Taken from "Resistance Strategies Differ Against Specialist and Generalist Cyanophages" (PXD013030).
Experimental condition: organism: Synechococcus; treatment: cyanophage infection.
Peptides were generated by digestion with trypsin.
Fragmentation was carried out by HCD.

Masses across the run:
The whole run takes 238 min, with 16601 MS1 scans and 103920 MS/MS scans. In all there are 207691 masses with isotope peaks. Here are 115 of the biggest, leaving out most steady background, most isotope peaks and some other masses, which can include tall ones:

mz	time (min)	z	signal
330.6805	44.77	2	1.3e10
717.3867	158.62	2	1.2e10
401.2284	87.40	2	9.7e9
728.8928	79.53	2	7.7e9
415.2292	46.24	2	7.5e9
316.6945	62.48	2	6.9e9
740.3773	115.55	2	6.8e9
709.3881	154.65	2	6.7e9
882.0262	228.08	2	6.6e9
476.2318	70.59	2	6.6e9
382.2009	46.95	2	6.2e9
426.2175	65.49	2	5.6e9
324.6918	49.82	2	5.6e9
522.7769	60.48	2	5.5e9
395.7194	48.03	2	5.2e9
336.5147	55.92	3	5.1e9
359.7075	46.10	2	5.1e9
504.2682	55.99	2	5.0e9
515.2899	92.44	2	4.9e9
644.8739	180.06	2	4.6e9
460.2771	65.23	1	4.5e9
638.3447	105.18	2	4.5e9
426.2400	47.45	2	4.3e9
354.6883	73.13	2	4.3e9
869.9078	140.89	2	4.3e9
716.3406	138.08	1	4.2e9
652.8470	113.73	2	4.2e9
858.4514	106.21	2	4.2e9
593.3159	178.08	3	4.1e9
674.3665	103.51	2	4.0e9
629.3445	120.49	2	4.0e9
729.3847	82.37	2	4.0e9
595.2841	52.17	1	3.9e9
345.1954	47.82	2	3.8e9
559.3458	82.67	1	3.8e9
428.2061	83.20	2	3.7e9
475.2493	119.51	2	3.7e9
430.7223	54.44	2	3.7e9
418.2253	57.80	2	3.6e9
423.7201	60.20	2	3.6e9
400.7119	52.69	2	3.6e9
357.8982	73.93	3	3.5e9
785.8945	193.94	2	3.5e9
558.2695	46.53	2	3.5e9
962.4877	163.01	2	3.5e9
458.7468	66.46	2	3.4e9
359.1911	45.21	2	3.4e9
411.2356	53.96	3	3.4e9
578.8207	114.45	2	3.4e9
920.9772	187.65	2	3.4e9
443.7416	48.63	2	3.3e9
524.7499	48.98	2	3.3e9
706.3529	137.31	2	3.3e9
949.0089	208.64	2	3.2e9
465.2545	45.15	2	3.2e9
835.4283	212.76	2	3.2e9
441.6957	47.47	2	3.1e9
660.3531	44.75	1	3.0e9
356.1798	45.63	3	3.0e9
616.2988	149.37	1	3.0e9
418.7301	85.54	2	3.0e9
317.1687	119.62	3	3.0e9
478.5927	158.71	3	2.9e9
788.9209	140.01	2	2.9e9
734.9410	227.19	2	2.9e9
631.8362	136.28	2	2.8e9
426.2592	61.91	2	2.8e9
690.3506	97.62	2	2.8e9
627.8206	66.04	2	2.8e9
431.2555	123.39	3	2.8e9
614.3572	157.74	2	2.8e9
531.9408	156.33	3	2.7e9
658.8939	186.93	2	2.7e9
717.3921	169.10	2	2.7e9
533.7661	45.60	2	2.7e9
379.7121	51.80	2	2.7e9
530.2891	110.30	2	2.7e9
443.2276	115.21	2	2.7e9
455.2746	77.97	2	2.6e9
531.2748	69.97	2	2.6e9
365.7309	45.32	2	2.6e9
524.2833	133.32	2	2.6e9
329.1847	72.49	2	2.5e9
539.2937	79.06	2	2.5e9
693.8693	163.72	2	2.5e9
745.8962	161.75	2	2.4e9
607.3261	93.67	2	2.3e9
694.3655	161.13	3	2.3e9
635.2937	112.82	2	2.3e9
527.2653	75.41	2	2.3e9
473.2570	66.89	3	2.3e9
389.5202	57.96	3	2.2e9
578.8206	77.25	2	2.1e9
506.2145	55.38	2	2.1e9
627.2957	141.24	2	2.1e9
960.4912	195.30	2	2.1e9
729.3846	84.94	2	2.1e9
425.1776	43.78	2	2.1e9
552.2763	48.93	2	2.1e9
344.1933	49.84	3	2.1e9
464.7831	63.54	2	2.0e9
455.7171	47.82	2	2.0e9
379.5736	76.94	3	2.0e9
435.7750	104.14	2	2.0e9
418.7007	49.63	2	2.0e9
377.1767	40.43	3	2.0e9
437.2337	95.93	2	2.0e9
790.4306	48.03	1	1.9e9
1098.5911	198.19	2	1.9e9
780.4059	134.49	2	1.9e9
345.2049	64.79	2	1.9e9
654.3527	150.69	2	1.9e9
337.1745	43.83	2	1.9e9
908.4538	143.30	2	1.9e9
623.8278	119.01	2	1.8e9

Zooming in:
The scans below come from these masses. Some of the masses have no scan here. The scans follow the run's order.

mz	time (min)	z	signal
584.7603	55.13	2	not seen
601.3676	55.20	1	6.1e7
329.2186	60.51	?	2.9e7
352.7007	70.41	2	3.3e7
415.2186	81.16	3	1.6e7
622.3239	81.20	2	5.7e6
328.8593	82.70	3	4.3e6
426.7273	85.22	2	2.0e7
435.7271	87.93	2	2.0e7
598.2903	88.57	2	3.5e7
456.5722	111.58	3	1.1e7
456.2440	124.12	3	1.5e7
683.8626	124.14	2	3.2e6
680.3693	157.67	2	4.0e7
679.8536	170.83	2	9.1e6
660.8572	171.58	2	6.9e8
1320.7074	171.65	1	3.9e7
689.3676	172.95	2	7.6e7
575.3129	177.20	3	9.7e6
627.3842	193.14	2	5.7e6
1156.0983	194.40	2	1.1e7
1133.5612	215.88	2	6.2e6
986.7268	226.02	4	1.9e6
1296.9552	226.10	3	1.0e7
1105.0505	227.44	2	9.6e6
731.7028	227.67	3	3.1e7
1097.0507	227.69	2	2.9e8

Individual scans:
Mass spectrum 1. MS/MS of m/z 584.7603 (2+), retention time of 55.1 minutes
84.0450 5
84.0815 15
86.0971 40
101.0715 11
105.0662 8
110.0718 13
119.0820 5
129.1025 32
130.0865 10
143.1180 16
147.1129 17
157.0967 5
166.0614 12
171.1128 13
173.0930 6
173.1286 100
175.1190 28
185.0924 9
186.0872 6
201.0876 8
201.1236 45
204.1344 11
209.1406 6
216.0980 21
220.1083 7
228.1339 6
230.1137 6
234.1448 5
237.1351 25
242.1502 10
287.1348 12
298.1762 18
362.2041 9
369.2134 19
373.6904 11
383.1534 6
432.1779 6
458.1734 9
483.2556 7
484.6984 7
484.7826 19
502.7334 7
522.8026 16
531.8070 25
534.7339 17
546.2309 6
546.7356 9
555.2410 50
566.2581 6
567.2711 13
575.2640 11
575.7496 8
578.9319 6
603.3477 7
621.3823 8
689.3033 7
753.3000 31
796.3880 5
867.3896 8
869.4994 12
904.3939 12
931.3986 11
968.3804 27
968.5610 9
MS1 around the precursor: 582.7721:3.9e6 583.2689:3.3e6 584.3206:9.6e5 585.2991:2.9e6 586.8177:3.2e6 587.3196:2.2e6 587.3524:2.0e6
What each peak is:
| m/z | ion |
|---|---|
| 175.12 | y1 |
| 753.30 | y6 |
| 968.38 | y8 |
| 484.70 | y8(2+) |
| 201.12 | b2 |
| 689.30 | y6-CH4SO |
| 432.18 | y7-H2O(2+) |
| 904.39 | y8-CH4SO |
| 173.13 | a2 |
| 575.75 | precursor-H2O(2+) |
| 84.05 | immonium E-H2O |
| 86.10 | immonium L/I |
| 101.07 | immonium Q |
Top candidate: SISQGEM[Oxidation]MNR - low, 50% / SISQGEMM[Oxidation]NR - low, 40%
Positional isomers that this scan does not fully resolve.

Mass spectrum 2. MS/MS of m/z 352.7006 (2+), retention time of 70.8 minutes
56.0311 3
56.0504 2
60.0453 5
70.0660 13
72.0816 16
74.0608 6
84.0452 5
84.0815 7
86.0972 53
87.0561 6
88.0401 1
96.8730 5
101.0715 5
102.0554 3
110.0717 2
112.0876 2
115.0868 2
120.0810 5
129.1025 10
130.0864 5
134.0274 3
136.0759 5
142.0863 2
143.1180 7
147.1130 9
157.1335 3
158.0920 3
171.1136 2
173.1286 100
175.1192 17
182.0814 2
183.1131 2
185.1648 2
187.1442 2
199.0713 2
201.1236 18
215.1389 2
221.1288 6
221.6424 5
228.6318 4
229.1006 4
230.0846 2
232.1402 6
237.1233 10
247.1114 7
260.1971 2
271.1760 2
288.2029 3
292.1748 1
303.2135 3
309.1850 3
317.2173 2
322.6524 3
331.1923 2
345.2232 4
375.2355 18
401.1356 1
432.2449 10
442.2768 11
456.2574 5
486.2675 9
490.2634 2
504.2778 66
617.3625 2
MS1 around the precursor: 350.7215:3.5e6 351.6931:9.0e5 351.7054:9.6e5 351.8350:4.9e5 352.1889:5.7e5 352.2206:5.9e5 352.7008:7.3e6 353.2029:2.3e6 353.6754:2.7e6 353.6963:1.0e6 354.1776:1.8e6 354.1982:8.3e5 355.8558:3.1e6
What each peak is: no assignments
Top candidate: none found

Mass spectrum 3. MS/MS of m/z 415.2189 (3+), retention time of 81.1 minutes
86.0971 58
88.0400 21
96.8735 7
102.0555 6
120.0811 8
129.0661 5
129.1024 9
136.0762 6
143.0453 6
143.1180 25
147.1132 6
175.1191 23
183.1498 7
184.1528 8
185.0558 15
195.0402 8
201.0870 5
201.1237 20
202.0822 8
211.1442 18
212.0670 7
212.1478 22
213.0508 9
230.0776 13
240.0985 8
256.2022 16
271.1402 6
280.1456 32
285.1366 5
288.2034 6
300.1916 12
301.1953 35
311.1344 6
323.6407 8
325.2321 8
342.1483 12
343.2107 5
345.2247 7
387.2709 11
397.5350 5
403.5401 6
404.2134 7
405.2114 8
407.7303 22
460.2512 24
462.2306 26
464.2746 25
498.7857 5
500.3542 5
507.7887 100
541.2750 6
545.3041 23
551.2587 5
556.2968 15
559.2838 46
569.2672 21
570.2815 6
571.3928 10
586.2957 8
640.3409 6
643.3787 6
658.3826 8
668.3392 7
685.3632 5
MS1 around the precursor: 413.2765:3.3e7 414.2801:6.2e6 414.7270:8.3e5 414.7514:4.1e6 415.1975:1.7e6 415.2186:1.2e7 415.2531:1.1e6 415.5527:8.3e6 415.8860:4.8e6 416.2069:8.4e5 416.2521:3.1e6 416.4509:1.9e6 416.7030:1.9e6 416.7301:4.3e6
What each peak is:
| m/z | ion |
|---|---|
| 175.12 | y1 |
| 405.21 | y3 |
| 462.23 | y4 |
| 559.28 | y5 |
| 280.15 | y5(2+) |
| 407.73 | y7(2+) |
| 464.27 | y8(2+) |
| 507.79 | y9(2+) |
| 230.08 | b2 |
| 586.30 | b5 |
| 685.36 | b6 |
| 541.28 | y5-H2O |
| 271.14 | y5-H2O(2+) |
| 640.34 | y6-H2O |
| 498.79 | y9-H2O(2+) |
| 556.30 | y10-NH3(2+) |
| 212.07 | b2-H2O |
| 213.05 | b2-NH3 |
| 569.27 | b5-NH3 |
| 285.14 | b5-NH3(2+) |
| 668.34 | b6-NH3 |
| 88.04 | a1 |
| 202.08 | a2 |
| 201.12 | int(SL) |
| 86.10 | immonium L/I |
| 102.06 | immonium E |
Top candidate: DNSLRVPGTER - very high, 99%

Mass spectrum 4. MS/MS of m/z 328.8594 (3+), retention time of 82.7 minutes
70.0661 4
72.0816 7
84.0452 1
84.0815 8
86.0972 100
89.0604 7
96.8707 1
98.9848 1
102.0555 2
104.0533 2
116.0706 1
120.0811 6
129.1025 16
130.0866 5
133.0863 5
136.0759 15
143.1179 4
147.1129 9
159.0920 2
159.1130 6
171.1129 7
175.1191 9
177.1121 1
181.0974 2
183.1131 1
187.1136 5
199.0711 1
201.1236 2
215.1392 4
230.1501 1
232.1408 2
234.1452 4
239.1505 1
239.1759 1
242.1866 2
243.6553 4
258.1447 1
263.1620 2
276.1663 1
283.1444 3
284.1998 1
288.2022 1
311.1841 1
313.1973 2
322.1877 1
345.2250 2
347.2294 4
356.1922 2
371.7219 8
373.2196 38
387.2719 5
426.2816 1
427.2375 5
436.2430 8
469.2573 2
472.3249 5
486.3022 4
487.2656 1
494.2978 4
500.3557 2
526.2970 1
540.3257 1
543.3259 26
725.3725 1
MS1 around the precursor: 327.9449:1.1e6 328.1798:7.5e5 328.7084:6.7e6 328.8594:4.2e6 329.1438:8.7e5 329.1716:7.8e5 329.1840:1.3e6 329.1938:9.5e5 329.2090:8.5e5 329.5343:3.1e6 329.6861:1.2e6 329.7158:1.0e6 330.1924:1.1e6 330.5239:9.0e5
What each peak is:
| m/z | ion |
|---|---|
| 147.11 | y1 |
| 487.27 | y4 |
| 322.19 | y5(2+) |
| 371.72 | y6(2+) |
| 436.24 | y7(2+) |
| 129.10 | y1-H2O |
| 130.09 | y1-NH3 |
| 469.26 | y4-H2O |
| 427.24 | y7-H2O(2+) |
| 215.14 | a2 |
| 311.18 | int(RPG) |
| 70.07 | immonium P |
| 72.08 | immonium V |
| 84.05 | immonium E-H2O |
| 84.08 | immonium K-NH3 |
| 86.10 | immonium L/I |
| 102.06 | immonium E |
| 159.09 | immonium W |
Top candidate: LEVRPGWK - very high, 99%

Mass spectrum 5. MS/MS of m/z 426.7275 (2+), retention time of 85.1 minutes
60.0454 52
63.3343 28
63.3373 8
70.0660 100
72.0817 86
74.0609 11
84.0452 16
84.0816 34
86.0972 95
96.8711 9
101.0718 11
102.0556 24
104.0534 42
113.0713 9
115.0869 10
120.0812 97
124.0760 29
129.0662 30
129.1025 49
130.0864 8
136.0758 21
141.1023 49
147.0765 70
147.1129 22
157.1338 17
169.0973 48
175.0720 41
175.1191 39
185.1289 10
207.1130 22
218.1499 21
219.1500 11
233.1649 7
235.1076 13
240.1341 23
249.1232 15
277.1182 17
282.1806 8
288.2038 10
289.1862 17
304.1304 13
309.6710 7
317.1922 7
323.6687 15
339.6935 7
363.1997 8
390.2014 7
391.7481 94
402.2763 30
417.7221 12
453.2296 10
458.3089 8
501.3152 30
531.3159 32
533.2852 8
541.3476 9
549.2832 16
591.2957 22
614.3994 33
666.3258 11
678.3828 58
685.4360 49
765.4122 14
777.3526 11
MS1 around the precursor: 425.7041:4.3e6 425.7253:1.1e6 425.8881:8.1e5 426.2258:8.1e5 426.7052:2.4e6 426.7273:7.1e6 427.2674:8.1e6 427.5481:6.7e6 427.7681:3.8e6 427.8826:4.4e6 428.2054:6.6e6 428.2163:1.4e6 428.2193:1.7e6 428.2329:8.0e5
What each peak is:
| m/z | ion |
|---|---|
| 147.11 | y1 |
| 218.15 | y2 |
| 289.19 | y3 |
| 402.28 | y4 |
| 531.32 | y5 |
| 678.38 | y6 |
| 339.69 | y6(2+) |
| 765.41 | y7 |
| 175.07 | b2 |
| 129.10 | y1-H2O |
| 130.09 | y1-NH3 |
| 304.13 | b3-H2O |
| 60.05 | a1 |
| 147.08 | a2 |
| 417.72 | precursor-H2O(2+) |
| 390.20 | int(FEL) |
| 84.05 | immonium E-H2O |
| 84.08 | immonium K-NH3 |
| 86.10 | immonium L/I |
| 102.06 | immonium E |
| 120.08 | immonium F |
Top candidate: SSFELAAK - very high, 99%
Looks chimeric with: APALVQVR/2 at m/z 427.27, with b2 169.10, y1 175.12, b3 240.13, y4 501.32, y5 614.40, y6 685.44

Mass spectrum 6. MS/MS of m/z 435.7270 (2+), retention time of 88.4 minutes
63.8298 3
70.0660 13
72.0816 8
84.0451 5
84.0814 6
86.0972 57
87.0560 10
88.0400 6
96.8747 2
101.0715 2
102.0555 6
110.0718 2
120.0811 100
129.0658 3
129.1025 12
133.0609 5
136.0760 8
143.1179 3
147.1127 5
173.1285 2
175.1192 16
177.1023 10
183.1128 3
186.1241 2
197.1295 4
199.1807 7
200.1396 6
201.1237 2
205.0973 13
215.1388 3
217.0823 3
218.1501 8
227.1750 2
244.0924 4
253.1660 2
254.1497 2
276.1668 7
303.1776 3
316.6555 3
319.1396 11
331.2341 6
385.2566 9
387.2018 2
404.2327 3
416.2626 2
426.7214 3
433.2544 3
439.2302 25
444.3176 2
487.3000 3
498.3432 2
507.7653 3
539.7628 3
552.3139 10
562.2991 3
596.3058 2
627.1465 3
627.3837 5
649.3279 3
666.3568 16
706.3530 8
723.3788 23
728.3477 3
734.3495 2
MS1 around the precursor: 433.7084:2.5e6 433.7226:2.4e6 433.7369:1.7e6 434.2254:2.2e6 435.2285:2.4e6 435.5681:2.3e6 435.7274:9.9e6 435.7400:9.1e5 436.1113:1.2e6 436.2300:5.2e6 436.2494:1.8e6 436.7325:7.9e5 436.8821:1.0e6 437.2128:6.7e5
What each peak is:
| m/z | ion |
|---|---|
| 175.12 | y1 |
| 276.17 | y2 |
| 439.23 | y3 |
| 552.31 | y4 |
| 666.36 | y5 |
| 723.38 | y6 |
| 205.10 | b2 |
| 319.14 | b3 |
| 649.33 | y5-NH3 |
| 706.35 | y6-NH3 |
| 177.10 | a2 |
| 426.72 | precursor-H2O(2+) |
| 86.10 | immonium L/I |
| 87.06 | immonium N |
| 120.08 | immonium F |
| 136.08 | immonium Y |
Top candidate: FGNIYTR - very high, 99%

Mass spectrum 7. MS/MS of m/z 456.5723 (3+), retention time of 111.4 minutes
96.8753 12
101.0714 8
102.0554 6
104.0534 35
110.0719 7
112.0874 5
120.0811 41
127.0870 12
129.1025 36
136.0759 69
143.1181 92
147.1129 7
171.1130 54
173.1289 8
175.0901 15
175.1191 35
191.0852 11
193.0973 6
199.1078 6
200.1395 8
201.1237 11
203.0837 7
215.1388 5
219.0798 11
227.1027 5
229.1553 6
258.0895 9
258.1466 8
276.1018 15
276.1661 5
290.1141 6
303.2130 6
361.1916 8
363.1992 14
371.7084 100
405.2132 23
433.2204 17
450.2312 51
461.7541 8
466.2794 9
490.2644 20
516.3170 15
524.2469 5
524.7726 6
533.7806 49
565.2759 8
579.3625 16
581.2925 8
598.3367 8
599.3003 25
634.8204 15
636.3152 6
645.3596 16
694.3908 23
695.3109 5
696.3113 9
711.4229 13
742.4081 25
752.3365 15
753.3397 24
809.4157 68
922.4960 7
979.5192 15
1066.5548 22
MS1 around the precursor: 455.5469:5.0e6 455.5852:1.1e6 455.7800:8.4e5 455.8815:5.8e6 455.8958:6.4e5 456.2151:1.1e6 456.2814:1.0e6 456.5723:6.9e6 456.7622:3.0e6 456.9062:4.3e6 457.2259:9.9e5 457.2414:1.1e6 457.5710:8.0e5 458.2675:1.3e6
What each peak is:
| m/z | ion |
|---|---|
| 175.12 | y1 |
| 303.21 | y2 |
| 466.28 | y3 |
| 579.36 | y4 |
| 694.39 | y5 |
| 809.42 | y6 |
| 405.21 | y6(2+) |
| 922.50 | y7 |
| 461.75 | y7(2+) |
| 979.52 | y8 |
| 490.26 | y8(2+) |
| 1066.55 | y9 |
| 533.78 | y9(2+) |
| 599.30 | y10(2+) |
| 634.82 | y11(2+) |
| 171.11 | b2 |
| 524.77 | y9-H2O(2+) |
| 143.12 | a2 |
| 175.09 | int(AM-CO) |
| 191.09 | int(MS-CO) |
| 203.08 | int(AM) |
| 219.08 | int(MS) |
| 258.09 | int(MSG-H2O) |
| 258.15 | int(SGL) |
| 276.10 | int(MSG) |
| 104.05 | immonium M |
| 112.09 | immonium R-NH3 |
| 136.08 | immonium Y |
Top candidate: VAMSGLN[Deamidated]DLYKR - very high, 99%

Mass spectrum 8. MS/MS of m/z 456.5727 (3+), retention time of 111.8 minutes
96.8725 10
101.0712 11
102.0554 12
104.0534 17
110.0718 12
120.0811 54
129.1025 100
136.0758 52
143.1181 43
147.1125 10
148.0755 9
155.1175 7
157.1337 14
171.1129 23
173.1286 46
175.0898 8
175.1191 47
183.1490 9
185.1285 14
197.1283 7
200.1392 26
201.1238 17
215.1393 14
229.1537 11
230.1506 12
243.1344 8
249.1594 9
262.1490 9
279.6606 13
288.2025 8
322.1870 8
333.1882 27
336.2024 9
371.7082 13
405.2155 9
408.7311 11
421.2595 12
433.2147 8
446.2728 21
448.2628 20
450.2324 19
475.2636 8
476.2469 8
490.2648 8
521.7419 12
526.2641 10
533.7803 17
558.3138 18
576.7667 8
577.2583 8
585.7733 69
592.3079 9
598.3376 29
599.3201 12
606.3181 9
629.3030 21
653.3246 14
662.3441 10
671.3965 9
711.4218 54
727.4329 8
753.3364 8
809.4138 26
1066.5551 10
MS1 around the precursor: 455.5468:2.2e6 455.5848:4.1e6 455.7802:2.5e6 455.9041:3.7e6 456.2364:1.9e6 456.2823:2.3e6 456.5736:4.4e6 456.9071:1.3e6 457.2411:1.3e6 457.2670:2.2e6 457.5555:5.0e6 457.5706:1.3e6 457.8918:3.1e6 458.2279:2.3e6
Same precursor as scan 7 and at about the same time. Recurring here: scan 7's b2, y1, y6, y6(2+), y8(2+), y9 and y9(2+).
What each peak is:
| m/z | ion |
|---|---|
| 175.12 | y1 |
| 809.41 | y6 |
| 405.22 | y6(2+) |
| 490.26 | y8(2+) |
| 1066.56 | y9 |
| 533.78 | y9(2+) |
| 171.11 | b2 |
| 143.12 | a2 |
| 104.05 | immonium M |
| 136.08 | immonium Y |
Top candidate: VAMSGLN[Deamidated]DLYKR - low, 50%

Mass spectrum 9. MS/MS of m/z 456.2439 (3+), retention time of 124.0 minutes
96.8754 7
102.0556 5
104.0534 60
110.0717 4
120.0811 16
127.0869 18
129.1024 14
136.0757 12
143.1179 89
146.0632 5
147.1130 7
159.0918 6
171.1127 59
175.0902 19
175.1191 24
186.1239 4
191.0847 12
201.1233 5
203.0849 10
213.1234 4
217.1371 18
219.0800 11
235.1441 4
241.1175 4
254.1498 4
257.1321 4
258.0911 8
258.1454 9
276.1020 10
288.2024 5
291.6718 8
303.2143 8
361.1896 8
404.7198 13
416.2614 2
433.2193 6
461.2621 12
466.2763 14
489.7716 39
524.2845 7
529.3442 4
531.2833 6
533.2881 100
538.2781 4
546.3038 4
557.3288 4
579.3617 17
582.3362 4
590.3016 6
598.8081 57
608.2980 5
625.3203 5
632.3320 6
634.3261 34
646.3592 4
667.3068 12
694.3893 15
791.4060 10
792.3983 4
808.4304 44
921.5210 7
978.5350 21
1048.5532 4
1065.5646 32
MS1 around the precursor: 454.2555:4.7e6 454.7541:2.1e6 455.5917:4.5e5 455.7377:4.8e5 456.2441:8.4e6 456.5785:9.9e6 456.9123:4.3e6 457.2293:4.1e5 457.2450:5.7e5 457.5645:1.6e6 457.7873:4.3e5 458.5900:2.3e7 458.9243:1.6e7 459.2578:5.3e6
Relative to scan 7, the neutral mass is about 0.99 Da lighter. Recurring here: that scan's b2, y1, y2, y3, y4 and y5. Shifted by that mass, divided by the ion's charge: scan 7's y6 to 808.43, y6(2+) to 404.72, y7 to 921.52, y7(2+) to 461.26, y8 to 978.54.
What each peak is:
| m/z | ion |
|---|---|
| 175.12 | y1 |
| 303.21 | y2 |
| 466.28 | y3 |
| 579.36 | y4 |
| 694.39 | y5 |
| 808.43 | y6 |
| 404.72 | y6(2+) |
| 921.52 | y7 |
| 461.26 | y7(2+) |
| 978.54 | y8 |
| 489.77 | y8(2+) |
| 1065.56 | y9 |
| 533.29 | y9(2+) |
| 598.81 | y10(2+) |
| 634.33 | y11(2+) |
| 171.11 | b2 |
| 791.41 | y6-NH3 |
| 524.28 | y9-H2O(2+) |
| 625.32 | y11-H2O(2+) |
| 143.12 | a2 |
| 175.09 | int(AM-CO) |
| 191.08 | int(MS-CO) |
| 203.08 | int(AM) |
| 219.08 | int(MS) |
| 258.09 | int(MSG-H2O) |
| 258.15 | int(SGL) |
| 276.10 | int(MSG) |
| 104.05 | immonium M |
| 136.08 | immonium Y |
Top candidate: VAMSGLNDLYKR - very high, 99%

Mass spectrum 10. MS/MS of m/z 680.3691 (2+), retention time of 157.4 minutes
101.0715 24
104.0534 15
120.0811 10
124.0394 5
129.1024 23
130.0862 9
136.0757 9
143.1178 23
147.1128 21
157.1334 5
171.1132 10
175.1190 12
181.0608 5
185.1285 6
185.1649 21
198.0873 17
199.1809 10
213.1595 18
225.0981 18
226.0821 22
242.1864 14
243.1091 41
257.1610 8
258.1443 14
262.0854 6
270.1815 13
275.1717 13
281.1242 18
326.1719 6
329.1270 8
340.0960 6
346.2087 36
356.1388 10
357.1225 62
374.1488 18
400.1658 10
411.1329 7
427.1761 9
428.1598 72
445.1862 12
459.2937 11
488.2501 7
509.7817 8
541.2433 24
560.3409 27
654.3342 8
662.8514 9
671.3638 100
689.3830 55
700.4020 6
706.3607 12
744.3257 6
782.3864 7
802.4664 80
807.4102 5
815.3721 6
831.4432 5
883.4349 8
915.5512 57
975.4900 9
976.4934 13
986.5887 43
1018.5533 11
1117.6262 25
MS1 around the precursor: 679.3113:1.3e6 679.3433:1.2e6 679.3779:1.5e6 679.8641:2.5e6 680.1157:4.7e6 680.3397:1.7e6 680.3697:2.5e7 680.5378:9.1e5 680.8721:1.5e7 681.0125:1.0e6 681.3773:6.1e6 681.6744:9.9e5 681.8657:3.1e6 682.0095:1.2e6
What each peak is:
| m/z | ion |
|---|---|
| 147.11 | y1 |
| 275.17 | y2 |
| 346.21 | y3 |
| 459.29 | y4 |
| 560.34 | y5 |
| 689.38 | y6 |
| 802.47 | y7 |
| 915.55 | y8 |
| 986.59 | y9 |
| 1117.63 | y10 |
| 243.11 | b2 |
| 374.15 | b3 |
| 445.19 | b4 |
| 129.10 | y1-H2O |
| 130.09 | y1-NH3 |
| 257.16 | y2-H2O |
| 258.14 | y2-NH3 |
| 225.10 | b2-H2O |
| 226.08 | b2-NH3 |
| 356.14 | b3-H2O |
| 357.12 | b3-NH3 |
| 427.18 | b4-H2O |
| 428.16 | b4-NH3 |
| 541.24 | b5-NH3 |
| 654.33 | b6-NH3 |
| 782.39 | b7-H2O |
| 883.43 | b8-H2O |
| 101.07 | a1 |
| 157.13 | int(AL-CO) |
| 185.13 | int(AL) |
| 104.05 | immonium M |
Top candidate: QNMALLETIAQK - very high, 99%

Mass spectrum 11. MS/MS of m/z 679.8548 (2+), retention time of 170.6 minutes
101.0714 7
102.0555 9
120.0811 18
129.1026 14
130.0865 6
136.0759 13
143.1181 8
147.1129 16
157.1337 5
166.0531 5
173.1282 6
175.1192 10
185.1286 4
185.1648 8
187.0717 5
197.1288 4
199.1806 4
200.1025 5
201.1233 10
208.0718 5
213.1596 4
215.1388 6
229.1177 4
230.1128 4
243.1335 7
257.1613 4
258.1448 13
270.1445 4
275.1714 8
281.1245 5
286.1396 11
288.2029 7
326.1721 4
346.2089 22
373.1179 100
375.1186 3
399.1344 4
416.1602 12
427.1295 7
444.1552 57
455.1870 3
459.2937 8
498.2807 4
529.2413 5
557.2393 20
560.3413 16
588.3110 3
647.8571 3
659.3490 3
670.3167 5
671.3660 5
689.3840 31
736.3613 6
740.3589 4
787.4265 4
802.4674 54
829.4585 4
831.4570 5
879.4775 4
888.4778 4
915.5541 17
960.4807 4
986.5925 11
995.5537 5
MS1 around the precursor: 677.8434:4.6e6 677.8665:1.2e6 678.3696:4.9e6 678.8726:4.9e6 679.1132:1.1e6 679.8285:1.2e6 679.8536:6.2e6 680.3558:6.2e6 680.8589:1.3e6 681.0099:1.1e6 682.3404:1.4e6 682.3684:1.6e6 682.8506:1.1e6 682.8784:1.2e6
Against scan 10, this peptide measures about 1.03 Da lighter. Recurring here: that scan's y2, y3, y4, y5, y6, y7, y8 and y9. Shifted by that mass: that scan's b3 to 373.12, b4 to 444.16.
What each peak is:
| m/z | ion |
|---|---|
| 147.11 | y1 |
| 275.17 | y2 |
| 346.21 | y3 |
| 459.29 | y4 |
| 560.34 | y5 |
| 689.38 | y6 |
| 802.47 | y7 |
| 915.55 | y8 |
| 986.59 | y9 |
| 373.12 | b3 |
| 444.16 | b4 |
| 557.24 | b5 |
| 670.32 | b6 |
| 129.10 | y1-H2O |
| 130.09 | y1-NH3 |
| 257.16 | y2-H2O |
| 258.14 | y2-NH3 |
| 208.07 | b2-H2O |
| 427.13 | b4-NH3 |
| 416.16 | a4 |
| 529.24 | a5 |
| 647.86 | precursor-CH4SO(2+) |
| 157.13 | int(AL-CO) |
| 185.13 | int(AL) |
| 197.13 | int(TI-H2O) |
| 200.10 | int(AQ) |
| 215.14 | int(TI) |
| 243.13 | int(LE) |
| 101.07 | immonium Q |
| 102.06 | immonium E |
Top candidate: [Gln->pyro-Glu]-QNM[Oxidation]ALLETIAQK - very high, 99%

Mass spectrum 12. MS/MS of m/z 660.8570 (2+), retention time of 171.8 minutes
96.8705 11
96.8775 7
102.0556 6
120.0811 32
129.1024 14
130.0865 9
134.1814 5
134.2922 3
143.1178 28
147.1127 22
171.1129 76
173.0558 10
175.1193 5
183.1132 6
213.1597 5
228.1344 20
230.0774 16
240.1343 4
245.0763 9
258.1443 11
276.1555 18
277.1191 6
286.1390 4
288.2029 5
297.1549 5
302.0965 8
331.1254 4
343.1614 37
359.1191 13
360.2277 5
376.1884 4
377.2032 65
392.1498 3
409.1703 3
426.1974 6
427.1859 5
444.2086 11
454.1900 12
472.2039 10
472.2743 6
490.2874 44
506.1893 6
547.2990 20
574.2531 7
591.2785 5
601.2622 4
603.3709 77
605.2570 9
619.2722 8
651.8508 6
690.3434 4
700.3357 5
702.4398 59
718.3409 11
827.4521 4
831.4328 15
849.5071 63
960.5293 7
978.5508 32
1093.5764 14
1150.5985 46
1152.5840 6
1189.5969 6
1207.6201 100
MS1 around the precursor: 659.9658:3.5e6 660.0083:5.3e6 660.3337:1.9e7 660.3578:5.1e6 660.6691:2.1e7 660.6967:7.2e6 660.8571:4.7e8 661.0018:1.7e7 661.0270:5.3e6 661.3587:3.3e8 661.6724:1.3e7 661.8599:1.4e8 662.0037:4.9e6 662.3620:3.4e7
What each peak is:
| m/z | ion |
|---|---|
| 147.11 | y1 |
| 276.16 | y2 |
| 377.20 | y3 |
| 490.29 | y4 |
| 603.37 | y5 |
| 702.44 | y6 |
| 849.51 | y7 |
| 978.55 | y8 |
| 1093.58 | y9 |
| 1150.60 | y10 |
| 1207.62 | y11 |
| 171.11 | b2 |
| 228.13 | b3 |
| 343.16 | b4 |
| 472.20 | b5 |
| 619.27 | b6 |
| 718.34 | b7 |
| 831.43 | b8 |
| 129.10 | y1-H2O |
| 130.09 | y1-NH3 |
| 258.14 | y2-H2O |
| 472.27 | y4-H2O |
| 454.19 | b5-H2O |
| 601.26 | b6-H2O |
| 700.34 | b7-H2O |
| 143.12 | a2 |
| 444.21 | a5 |
| 591.28 | a6 |
| 690.34 | a7 |
| 651.85 | precursor-H2O(2+) |
| 173.06 | int(GD) |
| 213.16 | int(VL) |
| 230.08 | int(GGD) |
| 245.08 | int(DE) |
| 277.12 | int(EF) |
| 302.10 | int(GDE) |
| 359.12 | int(GGDE) |
| 360.23 | int(FVL) |
| 376.19 | int(EFV) |
| 102.06 | immonium E |
| 120.08 | immonium F |
Top candidate: LGGDEFVLLTEK - very high, 99%

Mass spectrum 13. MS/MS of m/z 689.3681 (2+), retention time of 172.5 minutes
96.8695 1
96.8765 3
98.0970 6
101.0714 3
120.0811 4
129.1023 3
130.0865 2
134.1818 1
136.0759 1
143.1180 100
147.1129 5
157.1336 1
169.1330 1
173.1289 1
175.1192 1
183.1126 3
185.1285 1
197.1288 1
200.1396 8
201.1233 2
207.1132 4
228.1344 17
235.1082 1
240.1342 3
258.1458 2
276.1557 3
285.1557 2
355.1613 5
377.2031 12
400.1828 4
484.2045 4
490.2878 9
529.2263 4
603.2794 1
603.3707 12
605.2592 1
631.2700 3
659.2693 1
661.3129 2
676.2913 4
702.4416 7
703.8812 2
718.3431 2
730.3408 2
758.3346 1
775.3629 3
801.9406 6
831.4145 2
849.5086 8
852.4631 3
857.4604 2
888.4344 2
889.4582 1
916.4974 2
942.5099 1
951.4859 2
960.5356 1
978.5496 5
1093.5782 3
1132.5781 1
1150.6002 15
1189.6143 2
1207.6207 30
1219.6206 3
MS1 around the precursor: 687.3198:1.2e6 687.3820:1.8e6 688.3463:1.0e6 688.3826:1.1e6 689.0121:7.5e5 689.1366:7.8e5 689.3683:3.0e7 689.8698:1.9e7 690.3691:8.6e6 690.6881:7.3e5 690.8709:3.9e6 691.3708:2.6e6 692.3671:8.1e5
Relative to scan 12, the neutral mass is about 57.02 Da heavier. Recurring here: that scan's y4, y5, y6, y7, y8, y9, y10 and y11. Moved by the same mass: that scan's b2 to 228.13, b3 to 285.16, b4 to 400.18, b5 to 529.23, b6 to 676.29.
What each peak is:
| m/z | ion |
|---|---|
| 147.11 | y1 |
| 276.16 | y2 |
| 377.20 | y3 |
| 490.29 | y4 |
| 603.37 | y5 |
| 702.44 | y6 |
| 849.51 | y7 |
| 978.55 | y8 |
| 1093.58 | y9 |
| 1150.60 | y10 |
| 1207.62 | y11 |
| 228.13 | b2 |
| 285.16 | b3 |
| 400.18 | b4 |
| 529.23 | b5 |
| 676.29 | b6 |
| 775.36 | b7 |
| 129.10 | y1-H2O |
| 130.09 | y1-NH3 |
| 258.15 | y2-H2O |
| 960.54 | y8-H2O |
| 1189.61 | y11-H2O |
| 143.12 | a1 |
| 200.14 | a2 |
| 120.08 | immonium F |
Top candidate: [Carbamidomethyl]-LGGDEFVLLTEK - moderate, 65%

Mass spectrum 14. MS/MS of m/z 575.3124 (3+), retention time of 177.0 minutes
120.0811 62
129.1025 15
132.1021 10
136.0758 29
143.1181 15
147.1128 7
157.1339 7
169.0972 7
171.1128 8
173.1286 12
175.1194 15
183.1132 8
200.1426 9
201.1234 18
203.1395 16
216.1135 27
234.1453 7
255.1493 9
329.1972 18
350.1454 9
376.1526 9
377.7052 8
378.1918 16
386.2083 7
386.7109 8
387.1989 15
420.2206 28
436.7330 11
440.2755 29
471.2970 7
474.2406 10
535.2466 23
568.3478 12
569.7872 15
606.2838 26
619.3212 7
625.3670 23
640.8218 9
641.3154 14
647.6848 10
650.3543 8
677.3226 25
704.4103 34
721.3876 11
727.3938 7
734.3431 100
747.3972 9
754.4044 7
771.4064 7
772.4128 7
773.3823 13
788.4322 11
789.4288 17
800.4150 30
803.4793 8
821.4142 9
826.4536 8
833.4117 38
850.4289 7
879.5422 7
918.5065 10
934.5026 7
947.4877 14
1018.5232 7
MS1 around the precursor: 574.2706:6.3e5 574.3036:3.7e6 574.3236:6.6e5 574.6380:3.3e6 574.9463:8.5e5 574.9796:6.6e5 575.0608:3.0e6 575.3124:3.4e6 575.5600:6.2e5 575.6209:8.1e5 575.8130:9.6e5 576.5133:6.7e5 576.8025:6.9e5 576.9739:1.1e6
What each peak is:
| m/z | ion |
|---|---|
| 147.11 | y1 |
| 471.30 | y5 |
| 568.35 | y6 |
| 625.37 | y7 |
| 788.43 | y8 |
| 821.41 | b8 |
| 934.50 | b9 |
| 129.10 | y1-H2O |
| 771.41 | y8-NH3 |
| 386.21 | y8-NH3(2+) |
| 136.08 | immonium Y |
| 386.71 | y8-NH3(2+) iso1 |
| 772.41 | y8-NH3 iso1 |
| 789.43 | y8 iso1 |
Top candidate: GDALDHVLLYGPPGLGK via the M+2 peak - high, 90%

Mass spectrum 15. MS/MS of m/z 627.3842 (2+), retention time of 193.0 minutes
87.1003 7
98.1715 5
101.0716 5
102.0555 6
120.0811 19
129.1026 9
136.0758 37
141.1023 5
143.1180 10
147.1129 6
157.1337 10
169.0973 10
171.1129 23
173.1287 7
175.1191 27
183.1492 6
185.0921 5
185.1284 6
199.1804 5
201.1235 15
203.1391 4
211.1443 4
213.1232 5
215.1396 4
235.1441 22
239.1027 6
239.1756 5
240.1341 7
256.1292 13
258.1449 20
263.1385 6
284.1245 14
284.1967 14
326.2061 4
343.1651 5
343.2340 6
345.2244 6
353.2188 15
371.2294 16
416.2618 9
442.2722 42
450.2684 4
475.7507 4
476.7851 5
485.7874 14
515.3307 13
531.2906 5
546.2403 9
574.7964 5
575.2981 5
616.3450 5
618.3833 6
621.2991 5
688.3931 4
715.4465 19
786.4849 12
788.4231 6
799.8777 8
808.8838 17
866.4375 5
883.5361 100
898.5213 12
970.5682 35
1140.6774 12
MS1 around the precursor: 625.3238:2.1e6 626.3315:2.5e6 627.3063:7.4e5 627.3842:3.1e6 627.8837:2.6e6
What each peak is:
| m/z | ion |
|---|---|
| 175.12 | y1 |
| 345.22 | y3 |
| 416.26 | y4 |
| 515.33 | y5 |
| 715.45 | y7 |
| 786.48 | y8 |
| 883.54 | y9 |
| 442.27 | y9(2+) |
| 970.57 | y10 |
| 485.79 | y10(2+) |
| 1140.68 | y12 |
| 171.11 | b2 |
| 284.20 | b3 |
| 371.23 | b4 |
| 476.79 | y10-H2O(2+) |
| 353.22 | b4-H2O |
| 450.27 | b5-H2O |
| 143.12 | a2 |
| 343.23 | a4 |
| 618.38 | precursor-H2O(2+) |
| 141.10 | int(PA-CO) |
| 169.10 | int(PA) |
| 173.13 | int(LS-CO) |
| 185.09 | int(SP) |
| 201.12 | int(LS) |
| 240.13 | int(GLS-H2O) |
| 256.13 | int(SPA) |
| 258.14 | int(GLS) |
Top candidate: IGLSPASIVAGLR - very high, 99%

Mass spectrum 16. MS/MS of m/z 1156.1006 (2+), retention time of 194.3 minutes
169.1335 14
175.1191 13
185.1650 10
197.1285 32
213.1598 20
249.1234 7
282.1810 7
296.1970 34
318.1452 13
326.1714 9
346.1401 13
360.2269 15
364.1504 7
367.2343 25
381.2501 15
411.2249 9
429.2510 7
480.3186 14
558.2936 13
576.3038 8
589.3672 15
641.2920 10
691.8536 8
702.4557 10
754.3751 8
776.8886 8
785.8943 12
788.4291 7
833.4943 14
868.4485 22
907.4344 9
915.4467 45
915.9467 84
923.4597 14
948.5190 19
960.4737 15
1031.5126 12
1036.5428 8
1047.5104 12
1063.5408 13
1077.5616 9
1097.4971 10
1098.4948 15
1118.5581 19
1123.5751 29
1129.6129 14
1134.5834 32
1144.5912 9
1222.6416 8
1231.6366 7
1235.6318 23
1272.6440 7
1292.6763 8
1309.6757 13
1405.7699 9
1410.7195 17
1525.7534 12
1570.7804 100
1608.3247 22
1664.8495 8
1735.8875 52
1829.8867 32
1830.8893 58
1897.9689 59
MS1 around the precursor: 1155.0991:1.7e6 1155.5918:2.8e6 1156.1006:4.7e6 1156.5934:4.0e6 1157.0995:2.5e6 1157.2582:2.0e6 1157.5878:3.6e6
What each peak is:
| m/z | ion |
|---|---|
| 923.46 | y8 |
| 1036.54 | y9 |
| 1123.58 | y10 |
| 1222.64 | y11 |
| 1309.68 | y12 |
| 1410.72 | y13 |
| 1525.75 | y14 |
| 1735.89 | y16 |
| 868.45 | y16(2+) |
| 213.16 | b2 |
| 360.23 | b3 |
| 576.30 | b5 |
| 754.38 | y14-H2O(2+) |
| 429.25 | b4-H2O |
| 558.29 | b5-H2O |
| 185.17 | a2 |
| 326.17 | int(PLD) |
| 346.14 | int(FSE-H2O) |
| 364.15 | int(FSE) |
Top candidate: LVFSEPLDTSVSLNNSTFNVK - very high, 99%

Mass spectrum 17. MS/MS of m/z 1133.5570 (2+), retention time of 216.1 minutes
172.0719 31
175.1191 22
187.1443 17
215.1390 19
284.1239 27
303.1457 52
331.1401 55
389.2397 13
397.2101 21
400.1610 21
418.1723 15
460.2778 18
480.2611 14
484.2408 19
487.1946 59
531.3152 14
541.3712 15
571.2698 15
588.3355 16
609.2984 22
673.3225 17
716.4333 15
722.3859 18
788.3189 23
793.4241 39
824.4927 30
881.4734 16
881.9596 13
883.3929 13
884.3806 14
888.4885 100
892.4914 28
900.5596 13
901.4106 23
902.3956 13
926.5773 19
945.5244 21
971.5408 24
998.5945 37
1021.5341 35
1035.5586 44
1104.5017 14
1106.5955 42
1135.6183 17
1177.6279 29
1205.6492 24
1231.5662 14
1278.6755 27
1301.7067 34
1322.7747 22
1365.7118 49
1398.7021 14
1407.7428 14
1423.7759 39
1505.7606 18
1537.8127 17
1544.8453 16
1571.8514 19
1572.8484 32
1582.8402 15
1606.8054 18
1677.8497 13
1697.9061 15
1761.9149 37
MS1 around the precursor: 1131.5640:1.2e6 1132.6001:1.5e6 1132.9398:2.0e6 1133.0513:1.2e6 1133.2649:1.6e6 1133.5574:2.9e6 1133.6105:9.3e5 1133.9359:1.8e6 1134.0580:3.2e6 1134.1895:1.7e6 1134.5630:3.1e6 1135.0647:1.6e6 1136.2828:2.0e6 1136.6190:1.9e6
What each peak is:
| m/z | ion |
|---|---|
| 389.24 | y3 |
| 460.28 | y4 |
| 531.32 | y5 |
| 888.49 | y8 |
| 1035.56 | y9 |
| 1106.60 | y10 |
| 1177.63 | y11 |
| 1278.68 | y12 |
| 1365.71 | y13 |
| 1761.91 | y17 |
| 881.47 | y17(2+) |
| 331.14 | b2 |
| 418.17 | b3 |
| 788.32 | b7 |
| 901.41 | b8 |
| 1231.57 | b12 |
| 824.49 | y8-CH4SO |
| 1301.71 | y13-CH4SO |
| 1697.91 | y17-CH4SO |
| 400.16 | b3-H2O |
| 487.19 | b4-H2O |
| 883.39 | b8-H2O |
| 303.15 | a2 |
| 284.12 | int(PAD) |
| 397.21 | int(PADL) |
| 484.24 | int(PADLS) |
Top candidate: [Carbamidomethyl]-SWSSPADLSTAAFPM[Oxidation]LAALEK - low, 60%

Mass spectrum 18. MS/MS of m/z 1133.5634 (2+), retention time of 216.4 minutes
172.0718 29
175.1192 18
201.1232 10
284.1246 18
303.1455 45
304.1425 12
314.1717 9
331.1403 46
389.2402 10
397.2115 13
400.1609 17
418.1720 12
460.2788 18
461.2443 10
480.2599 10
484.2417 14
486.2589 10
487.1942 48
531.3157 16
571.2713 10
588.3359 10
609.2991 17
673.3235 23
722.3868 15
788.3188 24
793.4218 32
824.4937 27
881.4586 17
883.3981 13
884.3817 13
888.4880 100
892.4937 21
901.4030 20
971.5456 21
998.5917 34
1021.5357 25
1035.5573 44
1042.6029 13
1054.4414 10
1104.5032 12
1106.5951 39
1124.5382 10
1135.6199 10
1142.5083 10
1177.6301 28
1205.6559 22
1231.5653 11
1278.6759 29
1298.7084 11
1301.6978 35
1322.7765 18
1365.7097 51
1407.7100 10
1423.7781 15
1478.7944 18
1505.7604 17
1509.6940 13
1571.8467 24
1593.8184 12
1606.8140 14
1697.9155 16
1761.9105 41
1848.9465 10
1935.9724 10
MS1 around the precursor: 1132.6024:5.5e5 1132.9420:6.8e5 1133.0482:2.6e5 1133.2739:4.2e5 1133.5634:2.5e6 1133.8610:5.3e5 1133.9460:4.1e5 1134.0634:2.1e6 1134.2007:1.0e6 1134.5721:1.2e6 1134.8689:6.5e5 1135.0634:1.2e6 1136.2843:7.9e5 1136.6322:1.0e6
What each peak is:
| m/z | ion |
|---|---|
| 389.24 | y3 |
| 460.28 | y4 |
| 531.32 | y5 |
| 888.49 | y8 |
| 1035.56 | y9 |
| 1106.60 | y10 |
| 1177.63 | y11 |
| 1278.68 | y12 |
| 1365.71 | y13 |
| 1478.79 | y14 |
| 1593.82 | y15 |
| 1761.91 | y17 |
| 881.46 | y17(2+) |
| 1848.95 | y18 |
| 1935.97 | y19 |
| 331.14 | b2 |
| 418.17 | b3 |
| 788.32 | b7 |
| 901.40 | b8 |
| 1231.57 | b12 |
| 824.49 | y8-CH4SO |
| 1697.92 | y17-CH4SO |
| 400.16 | b3-H2O |
| 487.19 | b4-H2O |
| 883.40 | b8-H2O |
| 1142.51 | b11-H2O |
| 303.15 | a2 |
| 201.12 | int(LS) |
| 284.12 | int(PAD) |
| 314.17 | int(ALE) |
| 397.21 | int(PADL) |
| 484.24 | int(PADLS) |
Top candidate: [Carbamidomethyl]-SWSSPADLSTAAFPM[Oxidation]LAALEK - very low, 30%

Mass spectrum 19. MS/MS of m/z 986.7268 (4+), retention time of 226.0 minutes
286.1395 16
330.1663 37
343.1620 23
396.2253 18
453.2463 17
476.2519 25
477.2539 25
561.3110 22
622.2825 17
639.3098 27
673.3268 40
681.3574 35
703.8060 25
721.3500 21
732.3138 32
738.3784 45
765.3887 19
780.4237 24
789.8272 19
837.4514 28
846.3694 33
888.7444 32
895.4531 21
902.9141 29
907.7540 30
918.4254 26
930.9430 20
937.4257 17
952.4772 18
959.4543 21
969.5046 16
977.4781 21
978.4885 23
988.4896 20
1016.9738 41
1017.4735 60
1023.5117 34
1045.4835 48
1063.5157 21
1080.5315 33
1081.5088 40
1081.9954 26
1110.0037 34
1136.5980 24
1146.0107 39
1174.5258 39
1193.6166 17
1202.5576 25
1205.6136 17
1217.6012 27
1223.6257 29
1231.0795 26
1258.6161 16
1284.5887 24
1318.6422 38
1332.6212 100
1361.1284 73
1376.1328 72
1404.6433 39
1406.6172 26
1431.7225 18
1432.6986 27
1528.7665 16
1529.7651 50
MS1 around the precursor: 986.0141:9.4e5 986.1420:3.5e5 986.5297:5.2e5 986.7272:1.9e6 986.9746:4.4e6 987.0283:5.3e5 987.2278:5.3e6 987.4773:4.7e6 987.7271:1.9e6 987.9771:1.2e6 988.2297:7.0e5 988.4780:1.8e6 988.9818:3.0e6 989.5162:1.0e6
What each peak is:
| m/z | ion |
|---|---|
| 561.31 | y4 |
| 1406.62 | y11 |
| 703.81 | y11(2+) |
| 732.31 | y12(2+) |
| 789.83 | y13(2+) |
| 846.37 | y14(2+) |
| 902.91 | y15(2+) |
| 959.45 | y16(2+) |
| 1016.97 | y17(2+) |
| 1045.48 | y18(2+) |
| 1110.00 | y19(2+) |
| 1174.53 | y20(2+) |
| 1231.08 | y21(2+) |
| 1361.13 | y23(2+) |
| 907.75 | y23(3+) |
| 1404.64 | y24(2+) |
| 396.23 | b5 |
| 681.36 | b8 |
| 780.42 | b9 |
| 895.45 | b10 |
| 1023.51 | b11 |
| 1136.60 | b12 |
| 1223.63 | b13 |
| 1205.61 | b13-H2O |
| 286.14 | int(AVD) |
| 343.16 | int(VDQ) |
| 1017.47 | y17(2+) iso1 |
Top candidate: AGPAVDAVVDQISPYLEEGDLLIDGGNSDYH[Carbamidomethyl]DTERR - low, 45% / AGPAVDAVVDQISPYLEEGDLLIDGGNSD[Carbamidomethyl]YHDTERR - very low, 10% / AGPAVDAVVDQISPYLEEGDLLIDGGNSDYHD[Carbamidomethyl]TERR - very low, 10%
Positional isomers that this scan does not fully resolve.

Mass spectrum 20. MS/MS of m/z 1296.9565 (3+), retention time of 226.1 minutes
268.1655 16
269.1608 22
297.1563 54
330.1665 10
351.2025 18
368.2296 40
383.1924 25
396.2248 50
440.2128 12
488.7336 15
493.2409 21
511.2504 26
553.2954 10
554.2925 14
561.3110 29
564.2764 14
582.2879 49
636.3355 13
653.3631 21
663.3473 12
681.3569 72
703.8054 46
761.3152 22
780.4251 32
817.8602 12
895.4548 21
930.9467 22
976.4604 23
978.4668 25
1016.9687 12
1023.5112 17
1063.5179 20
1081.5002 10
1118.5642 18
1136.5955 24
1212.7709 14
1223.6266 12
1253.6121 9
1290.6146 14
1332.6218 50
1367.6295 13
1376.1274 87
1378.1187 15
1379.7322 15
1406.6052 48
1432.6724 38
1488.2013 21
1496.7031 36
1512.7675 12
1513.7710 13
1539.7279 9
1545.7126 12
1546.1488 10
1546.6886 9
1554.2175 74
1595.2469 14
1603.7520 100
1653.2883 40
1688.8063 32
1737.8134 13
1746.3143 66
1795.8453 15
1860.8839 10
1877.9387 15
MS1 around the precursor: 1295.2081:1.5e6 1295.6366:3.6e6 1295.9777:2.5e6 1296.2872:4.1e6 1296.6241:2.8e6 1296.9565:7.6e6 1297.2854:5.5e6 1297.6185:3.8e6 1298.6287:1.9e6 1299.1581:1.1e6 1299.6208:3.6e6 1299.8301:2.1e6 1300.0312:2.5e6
What each peak is:
| m/z | ion |
|---|---|
| 561.31 | y4 |
| 976.46 | y7 |
| 488.73 | y7(2+) |
| 1406.61 | y12 |
| 703.81 | y12(2+) |
| 761.32 | y13(2+) |
| 817.86 | y14(2+) |
| 1860.88 | y16 |
| 930.95 | y16(2+) |
| 1016.97 | y18(2+) |
| 1081.50 | y19(2+) |
| 1332.62 | y23(2+) |
| 1376.13 | y24(2+) |
| 1432.67 | y25(2+) |
| 1496.70 | y26(2+) |
| 1554.22 | y27(2+) |
| 1603.75 | y28(2+) |
| 1653.29 | y29(2+) |
| 1688.81 | y30(2+) |
| 1746.31 | y31(2+) |
| 1795.85 | y32(2+) |
| 297.16 | b4 |
| 396.22 | b5 |
| 511.25 | b6 |
| 582.29 | b7 |
| 681.36 | b8 |
| 780.43 | b9 |
| 895.45 | b10 |
| 1023.51 | b11 |
| 1136.60 | b12 |
| 1223.63 | b13 |
| 1545.71 | y27-NH3(2+) |
| 1595.25 | y28-NH3(2+) |
| 1737.81 | y31-NH3(2+) |
| 493.24 | b6-H2O |
| 564.28 | b7-H2O |
| 663.35 | b8-H2O |
| 269.16 | a4 |
| 368.23 | a5 |
| 554.29 | a7 |
| 653.36 | a8 |
| 1290.61 | precursor-NH3(3+) |
| 268.17 | int(PAV) |
| 383.19 | int(PAVD) |
| 553.30 | int(PAVDAV) |
Top candidate: AGPAVDAVVDQISPYLEEGDLLIDGGNSDYHDTERR via the M+2 peak - very high, 99%

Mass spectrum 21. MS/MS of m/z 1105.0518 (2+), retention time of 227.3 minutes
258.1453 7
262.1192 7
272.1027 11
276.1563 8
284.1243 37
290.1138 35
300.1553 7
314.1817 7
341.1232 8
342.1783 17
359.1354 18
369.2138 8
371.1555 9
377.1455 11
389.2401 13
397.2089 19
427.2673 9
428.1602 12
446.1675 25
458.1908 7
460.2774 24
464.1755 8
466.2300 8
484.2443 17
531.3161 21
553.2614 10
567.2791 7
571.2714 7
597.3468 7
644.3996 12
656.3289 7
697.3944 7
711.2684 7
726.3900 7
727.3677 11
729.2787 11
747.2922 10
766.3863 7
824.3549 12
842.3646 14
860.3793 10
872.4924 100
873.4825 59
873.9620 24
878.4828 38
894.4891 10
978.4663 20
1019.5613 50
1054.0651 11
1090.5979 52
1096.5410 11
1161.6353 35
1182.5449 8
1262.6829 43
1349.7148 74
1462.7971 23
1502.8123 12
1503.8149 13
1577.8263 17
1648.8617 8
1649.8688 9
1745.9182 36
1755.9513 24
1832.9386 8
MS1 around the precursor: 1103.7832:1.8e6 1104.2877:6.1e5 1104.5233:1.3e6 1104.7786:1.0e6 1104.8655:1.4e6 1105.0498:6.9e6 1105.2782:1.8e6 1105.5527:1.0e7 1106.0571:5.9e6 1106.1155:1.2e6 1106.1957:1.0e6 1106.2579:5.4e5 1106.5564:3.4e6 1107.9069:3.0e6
What each peak is:
| m/z | ion |
|---|---|
| 276.16 | y2 |
| 389.24 | y3 |
| 460.28 | y4 |
| 531.32 | y5 |
| 644.40 | y6 |
| 872.49 | y8 |
| 1019.56 | y9 |
| 1090.60 | y10 |
| 1161.64 | y11 |
| 1262.68 | y12 |
| 1349.71 | y13 |
| 1462.80 | y14 |
| 1577.83 | y15 |
| 1648.86 | y16 |
| 1745.92 | y17 |
| 1832.94 | y18 |
| 290.11 | b2 |
| 377.15 | b3 |
| 464.18 | b4 |
| 747.29 | b7 |
| 860.38 | b8 |
| 258.15 | y2-H2O |
| 272.10 | b2-H2O |
| 359.14 | b3-H2O |
| 446.17 | b4-H2O |
| 729.28 | b7-H2O |
| 842.36 | b8-H2O |
| 262.12 | a2 |
| 1096.54 | precursor-NH3(2+) |
| 284.12 | int(PAD) |
| 300.16 | int(ADL) |
| 371.16 | int(SPAD) |
| 397.21 | int(PADL) |
| 484.24 | int(PADLS) |
| 597.35 | int(PMLAAL) |
| 1649.87 | y16 iso1 |
Top candidate: SW[Oxidation]SSPADLSTAAFPMLAALEK - moderate, 75%

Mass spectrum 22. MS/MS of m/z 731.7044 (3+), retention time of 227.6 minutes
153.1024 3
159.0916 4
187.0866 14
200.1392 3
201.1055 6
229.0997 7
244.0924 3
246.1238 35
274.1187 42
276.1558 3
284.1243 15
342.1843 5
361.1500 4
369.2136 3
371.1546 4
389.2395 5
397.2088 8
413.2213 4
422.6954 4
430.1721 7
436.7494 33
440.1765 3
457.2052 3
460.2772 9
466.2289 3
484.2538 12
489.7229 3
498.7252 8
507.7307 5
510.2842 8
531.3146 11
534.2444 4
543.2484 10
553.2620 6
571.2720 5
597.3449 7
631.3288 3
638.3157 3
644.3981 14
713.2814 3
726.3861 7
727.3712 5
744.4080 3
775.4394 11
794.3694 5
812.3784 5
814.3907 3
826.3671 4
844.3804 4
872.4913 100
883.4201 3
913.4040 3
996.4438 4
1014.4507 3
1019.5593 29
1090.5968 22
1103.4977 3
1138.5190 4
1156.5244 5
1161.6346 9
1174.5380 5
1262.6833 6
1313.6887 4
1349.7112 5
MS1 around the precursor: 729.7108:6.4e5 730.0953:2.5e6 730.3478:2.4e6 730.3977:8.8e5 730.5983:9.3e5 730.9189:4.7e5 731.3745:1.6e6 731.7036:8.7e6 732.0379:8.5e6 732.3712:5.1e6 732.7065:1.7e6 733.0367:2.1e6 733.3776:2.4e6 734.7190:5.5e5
What each peak is:
| m/z | ion |
|---|---|
| 276.16 | y2 |
| 389.24 | y3 |
| 460.28 | y4 |
| 531.31 | y5 |
| 644.40 | y6 |
| 775.44 | y7 |
| 872.49 | y8 |
| 436.75 | y8(2+) |
| 1019.56 | y9 |
| 510.28 | y9(2+) |
| 1090.60 | y10 |
| 1161.63 | y11 |
| 1262.68 | y12 |
| 1349.71 | y13 |
| 274.12 | b2 |
| 361.15 | b3 |
| 844.38 | b8 |
| 1103.50 | b11 |
| 1174.54 | b12 |
| 430.17 | b4-H2O |
| 826.37 | b8-H2O |
| 913.40 | b9-H2O |
| 1014.45 | b10-H2O |
| 1156.52 | b12-H2O |
| 246.12 | a2 |
| 201.11 | int(PM-CO) |
| 229.10 | int(PM) |
| 284.12 | int(PAD) |
| 342.18 | int(PML) |
| 371.15 | int(SPAD) |
| 397.21 | int(PADL) |
| 413.22 | int(PMLA) |
| 597.34 | int(PMLAAL) |
| 159.09 | immonium W |
Top candidate: SWSSPADLSTAAFPMLAALEK - very high, 99%

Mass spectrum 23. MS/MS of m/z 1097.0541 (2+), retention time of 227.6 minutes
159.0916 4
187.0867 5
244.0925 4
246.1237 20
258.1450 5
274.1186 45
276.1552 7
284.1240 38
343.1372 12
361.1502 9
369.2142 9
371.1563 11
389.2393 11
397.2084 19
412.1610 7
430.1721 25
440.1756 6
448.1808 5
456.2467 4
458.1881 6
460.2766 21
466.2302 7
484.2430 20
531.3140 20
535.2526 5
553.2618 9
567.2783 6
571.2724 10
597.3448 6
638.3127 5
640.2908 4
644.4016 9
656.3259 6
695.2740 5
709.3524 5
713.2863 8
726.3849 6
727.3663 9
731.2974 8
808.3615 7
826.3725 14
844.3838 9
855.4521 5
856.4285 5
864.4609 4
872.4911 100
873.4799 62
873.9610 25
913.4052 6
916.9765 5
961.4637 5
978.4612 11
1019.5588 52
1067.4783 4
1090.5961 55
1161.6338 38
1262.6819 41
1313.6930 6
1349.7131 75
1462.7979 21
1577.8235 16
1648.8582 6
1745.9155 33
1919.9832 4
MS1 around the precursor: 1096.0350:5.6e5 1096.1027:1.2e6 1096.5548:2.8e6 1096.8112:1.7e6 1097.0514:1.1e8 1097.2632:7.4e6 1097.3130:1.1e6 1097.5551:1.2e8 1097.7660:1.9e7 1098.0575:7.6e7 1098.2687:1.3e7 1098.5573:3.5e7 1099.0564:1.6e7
The same neutral mass as scan 22, in a different charge state and at about the same time. Shared peaks include scan 22's y5, y6, y8, y9, y10, y11, y12 and y13.
What each peak is:
| m/z | ion |
|---|---|
| 276.16 | y2 |
| 389.24 | y3 |
| 460.28 | y4 |
| 531.31 | y5 |
| 644.40 | y6 |
| 872.49 | y8 |
| 1019.56 | y9 |
| 1090.60 | y10 |
| 1161.63 | y11 |
| 1262.68 | y12 |
| 1349.71 | y13 |
| 1462.80 | y14 |
| 1577.82 | y15 |
| 1648.86 | y16 |
| 1745.92 | y17 |
| 916.98 | y18(2+) |
| 1919.98 | y19 |
| 274.12 | b2 |
| 361.15 | b3 |
| 448.18 | b4 |
| 731.30 | b7 |
| 844.38 | b8 |
| 258.15 | y2-H2O |
| 864.46 | y17-H2O(2+) |
| 343.14 | b3-H2O |
| 430.17 | b4-H2O |
| 713.29 | b7-H2O |
| 826.37 | b8-H2O |
| 913.41 | b9-H2O |
| 246.12 | a2 |
| 284.12 | int(PAD) |
| 371.16 | int(SPAD) |
| 397.21 | int(PADL) |
| 484.24 | int(PADLS) |
| 597.34 | int(PMLAAL) |
| 159.09 | immonium W |
Top candidate: SWSSPADLSTAAFPMLAALEK - very high, 99%

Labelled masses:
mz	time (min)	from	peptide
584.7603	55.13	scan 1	SISQGEM[Oxidation]MNR (site uncertain)
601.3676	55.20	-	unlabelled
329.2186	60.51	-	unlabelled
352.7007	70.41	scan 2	unlabelled
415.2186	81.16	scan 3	DNSLRVPGTER
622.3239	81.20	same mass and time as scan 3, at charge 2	DNSLRVPGTER
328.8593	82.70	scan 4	LEVRPGWK
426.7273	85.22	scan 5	SSFELAAK
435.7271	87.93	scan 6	FGNIYTR
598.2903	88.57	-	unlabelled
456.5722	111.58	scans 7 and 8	VAMSGLN[Deamidated]DLYKR
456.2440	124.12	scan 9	VAMSGLNDLYKR
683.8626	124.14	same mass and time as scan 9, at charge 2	VAMSGLNDLYKR
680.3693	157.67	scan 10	QNMALLETIAQK
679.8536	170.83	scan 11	[Gln->pyro-Glu]-QNM[Oxidation]ALLETIAQK
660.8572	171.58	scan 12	LGGDEFVLLTEK
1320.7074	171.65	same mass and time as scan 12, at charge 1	LGGDEFVLLTEK
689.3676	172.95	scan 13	[Carbamidomethyl]-LGGDEFVLLTEK (uncertain)
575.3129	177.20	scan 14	GDALDHVLLYGPPGLGK via the M+2 peak
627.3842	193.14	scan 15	IGLSPASIVAGLR
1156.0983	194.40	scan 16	LVFSEPLDTSVSLNNSTFNVK
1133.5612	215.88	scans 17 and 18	[Carbamidomethyl]-SWSSPADLSTAAFPM[Oxidation]LAALEK (uncertain)
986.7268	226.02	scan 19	AGPAVDAVVDQISPYLEEGDLLIDGGNSDYH[Carbamidomethyl]DTERR (only a guess)
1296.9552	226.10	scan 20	AGPAVDAVVDQISPYLEEGDLLIDGGNSDYHDTERR via the M+2 peak
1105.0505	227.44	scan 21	SW[Oxidation]SSPADLSTAAFPMLAALEK (uncertain)
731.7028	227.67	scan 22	SWSSPADLSTAAFPMLAALEK
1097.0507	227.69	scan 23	SWSSPADLSTAAFPMLAALEK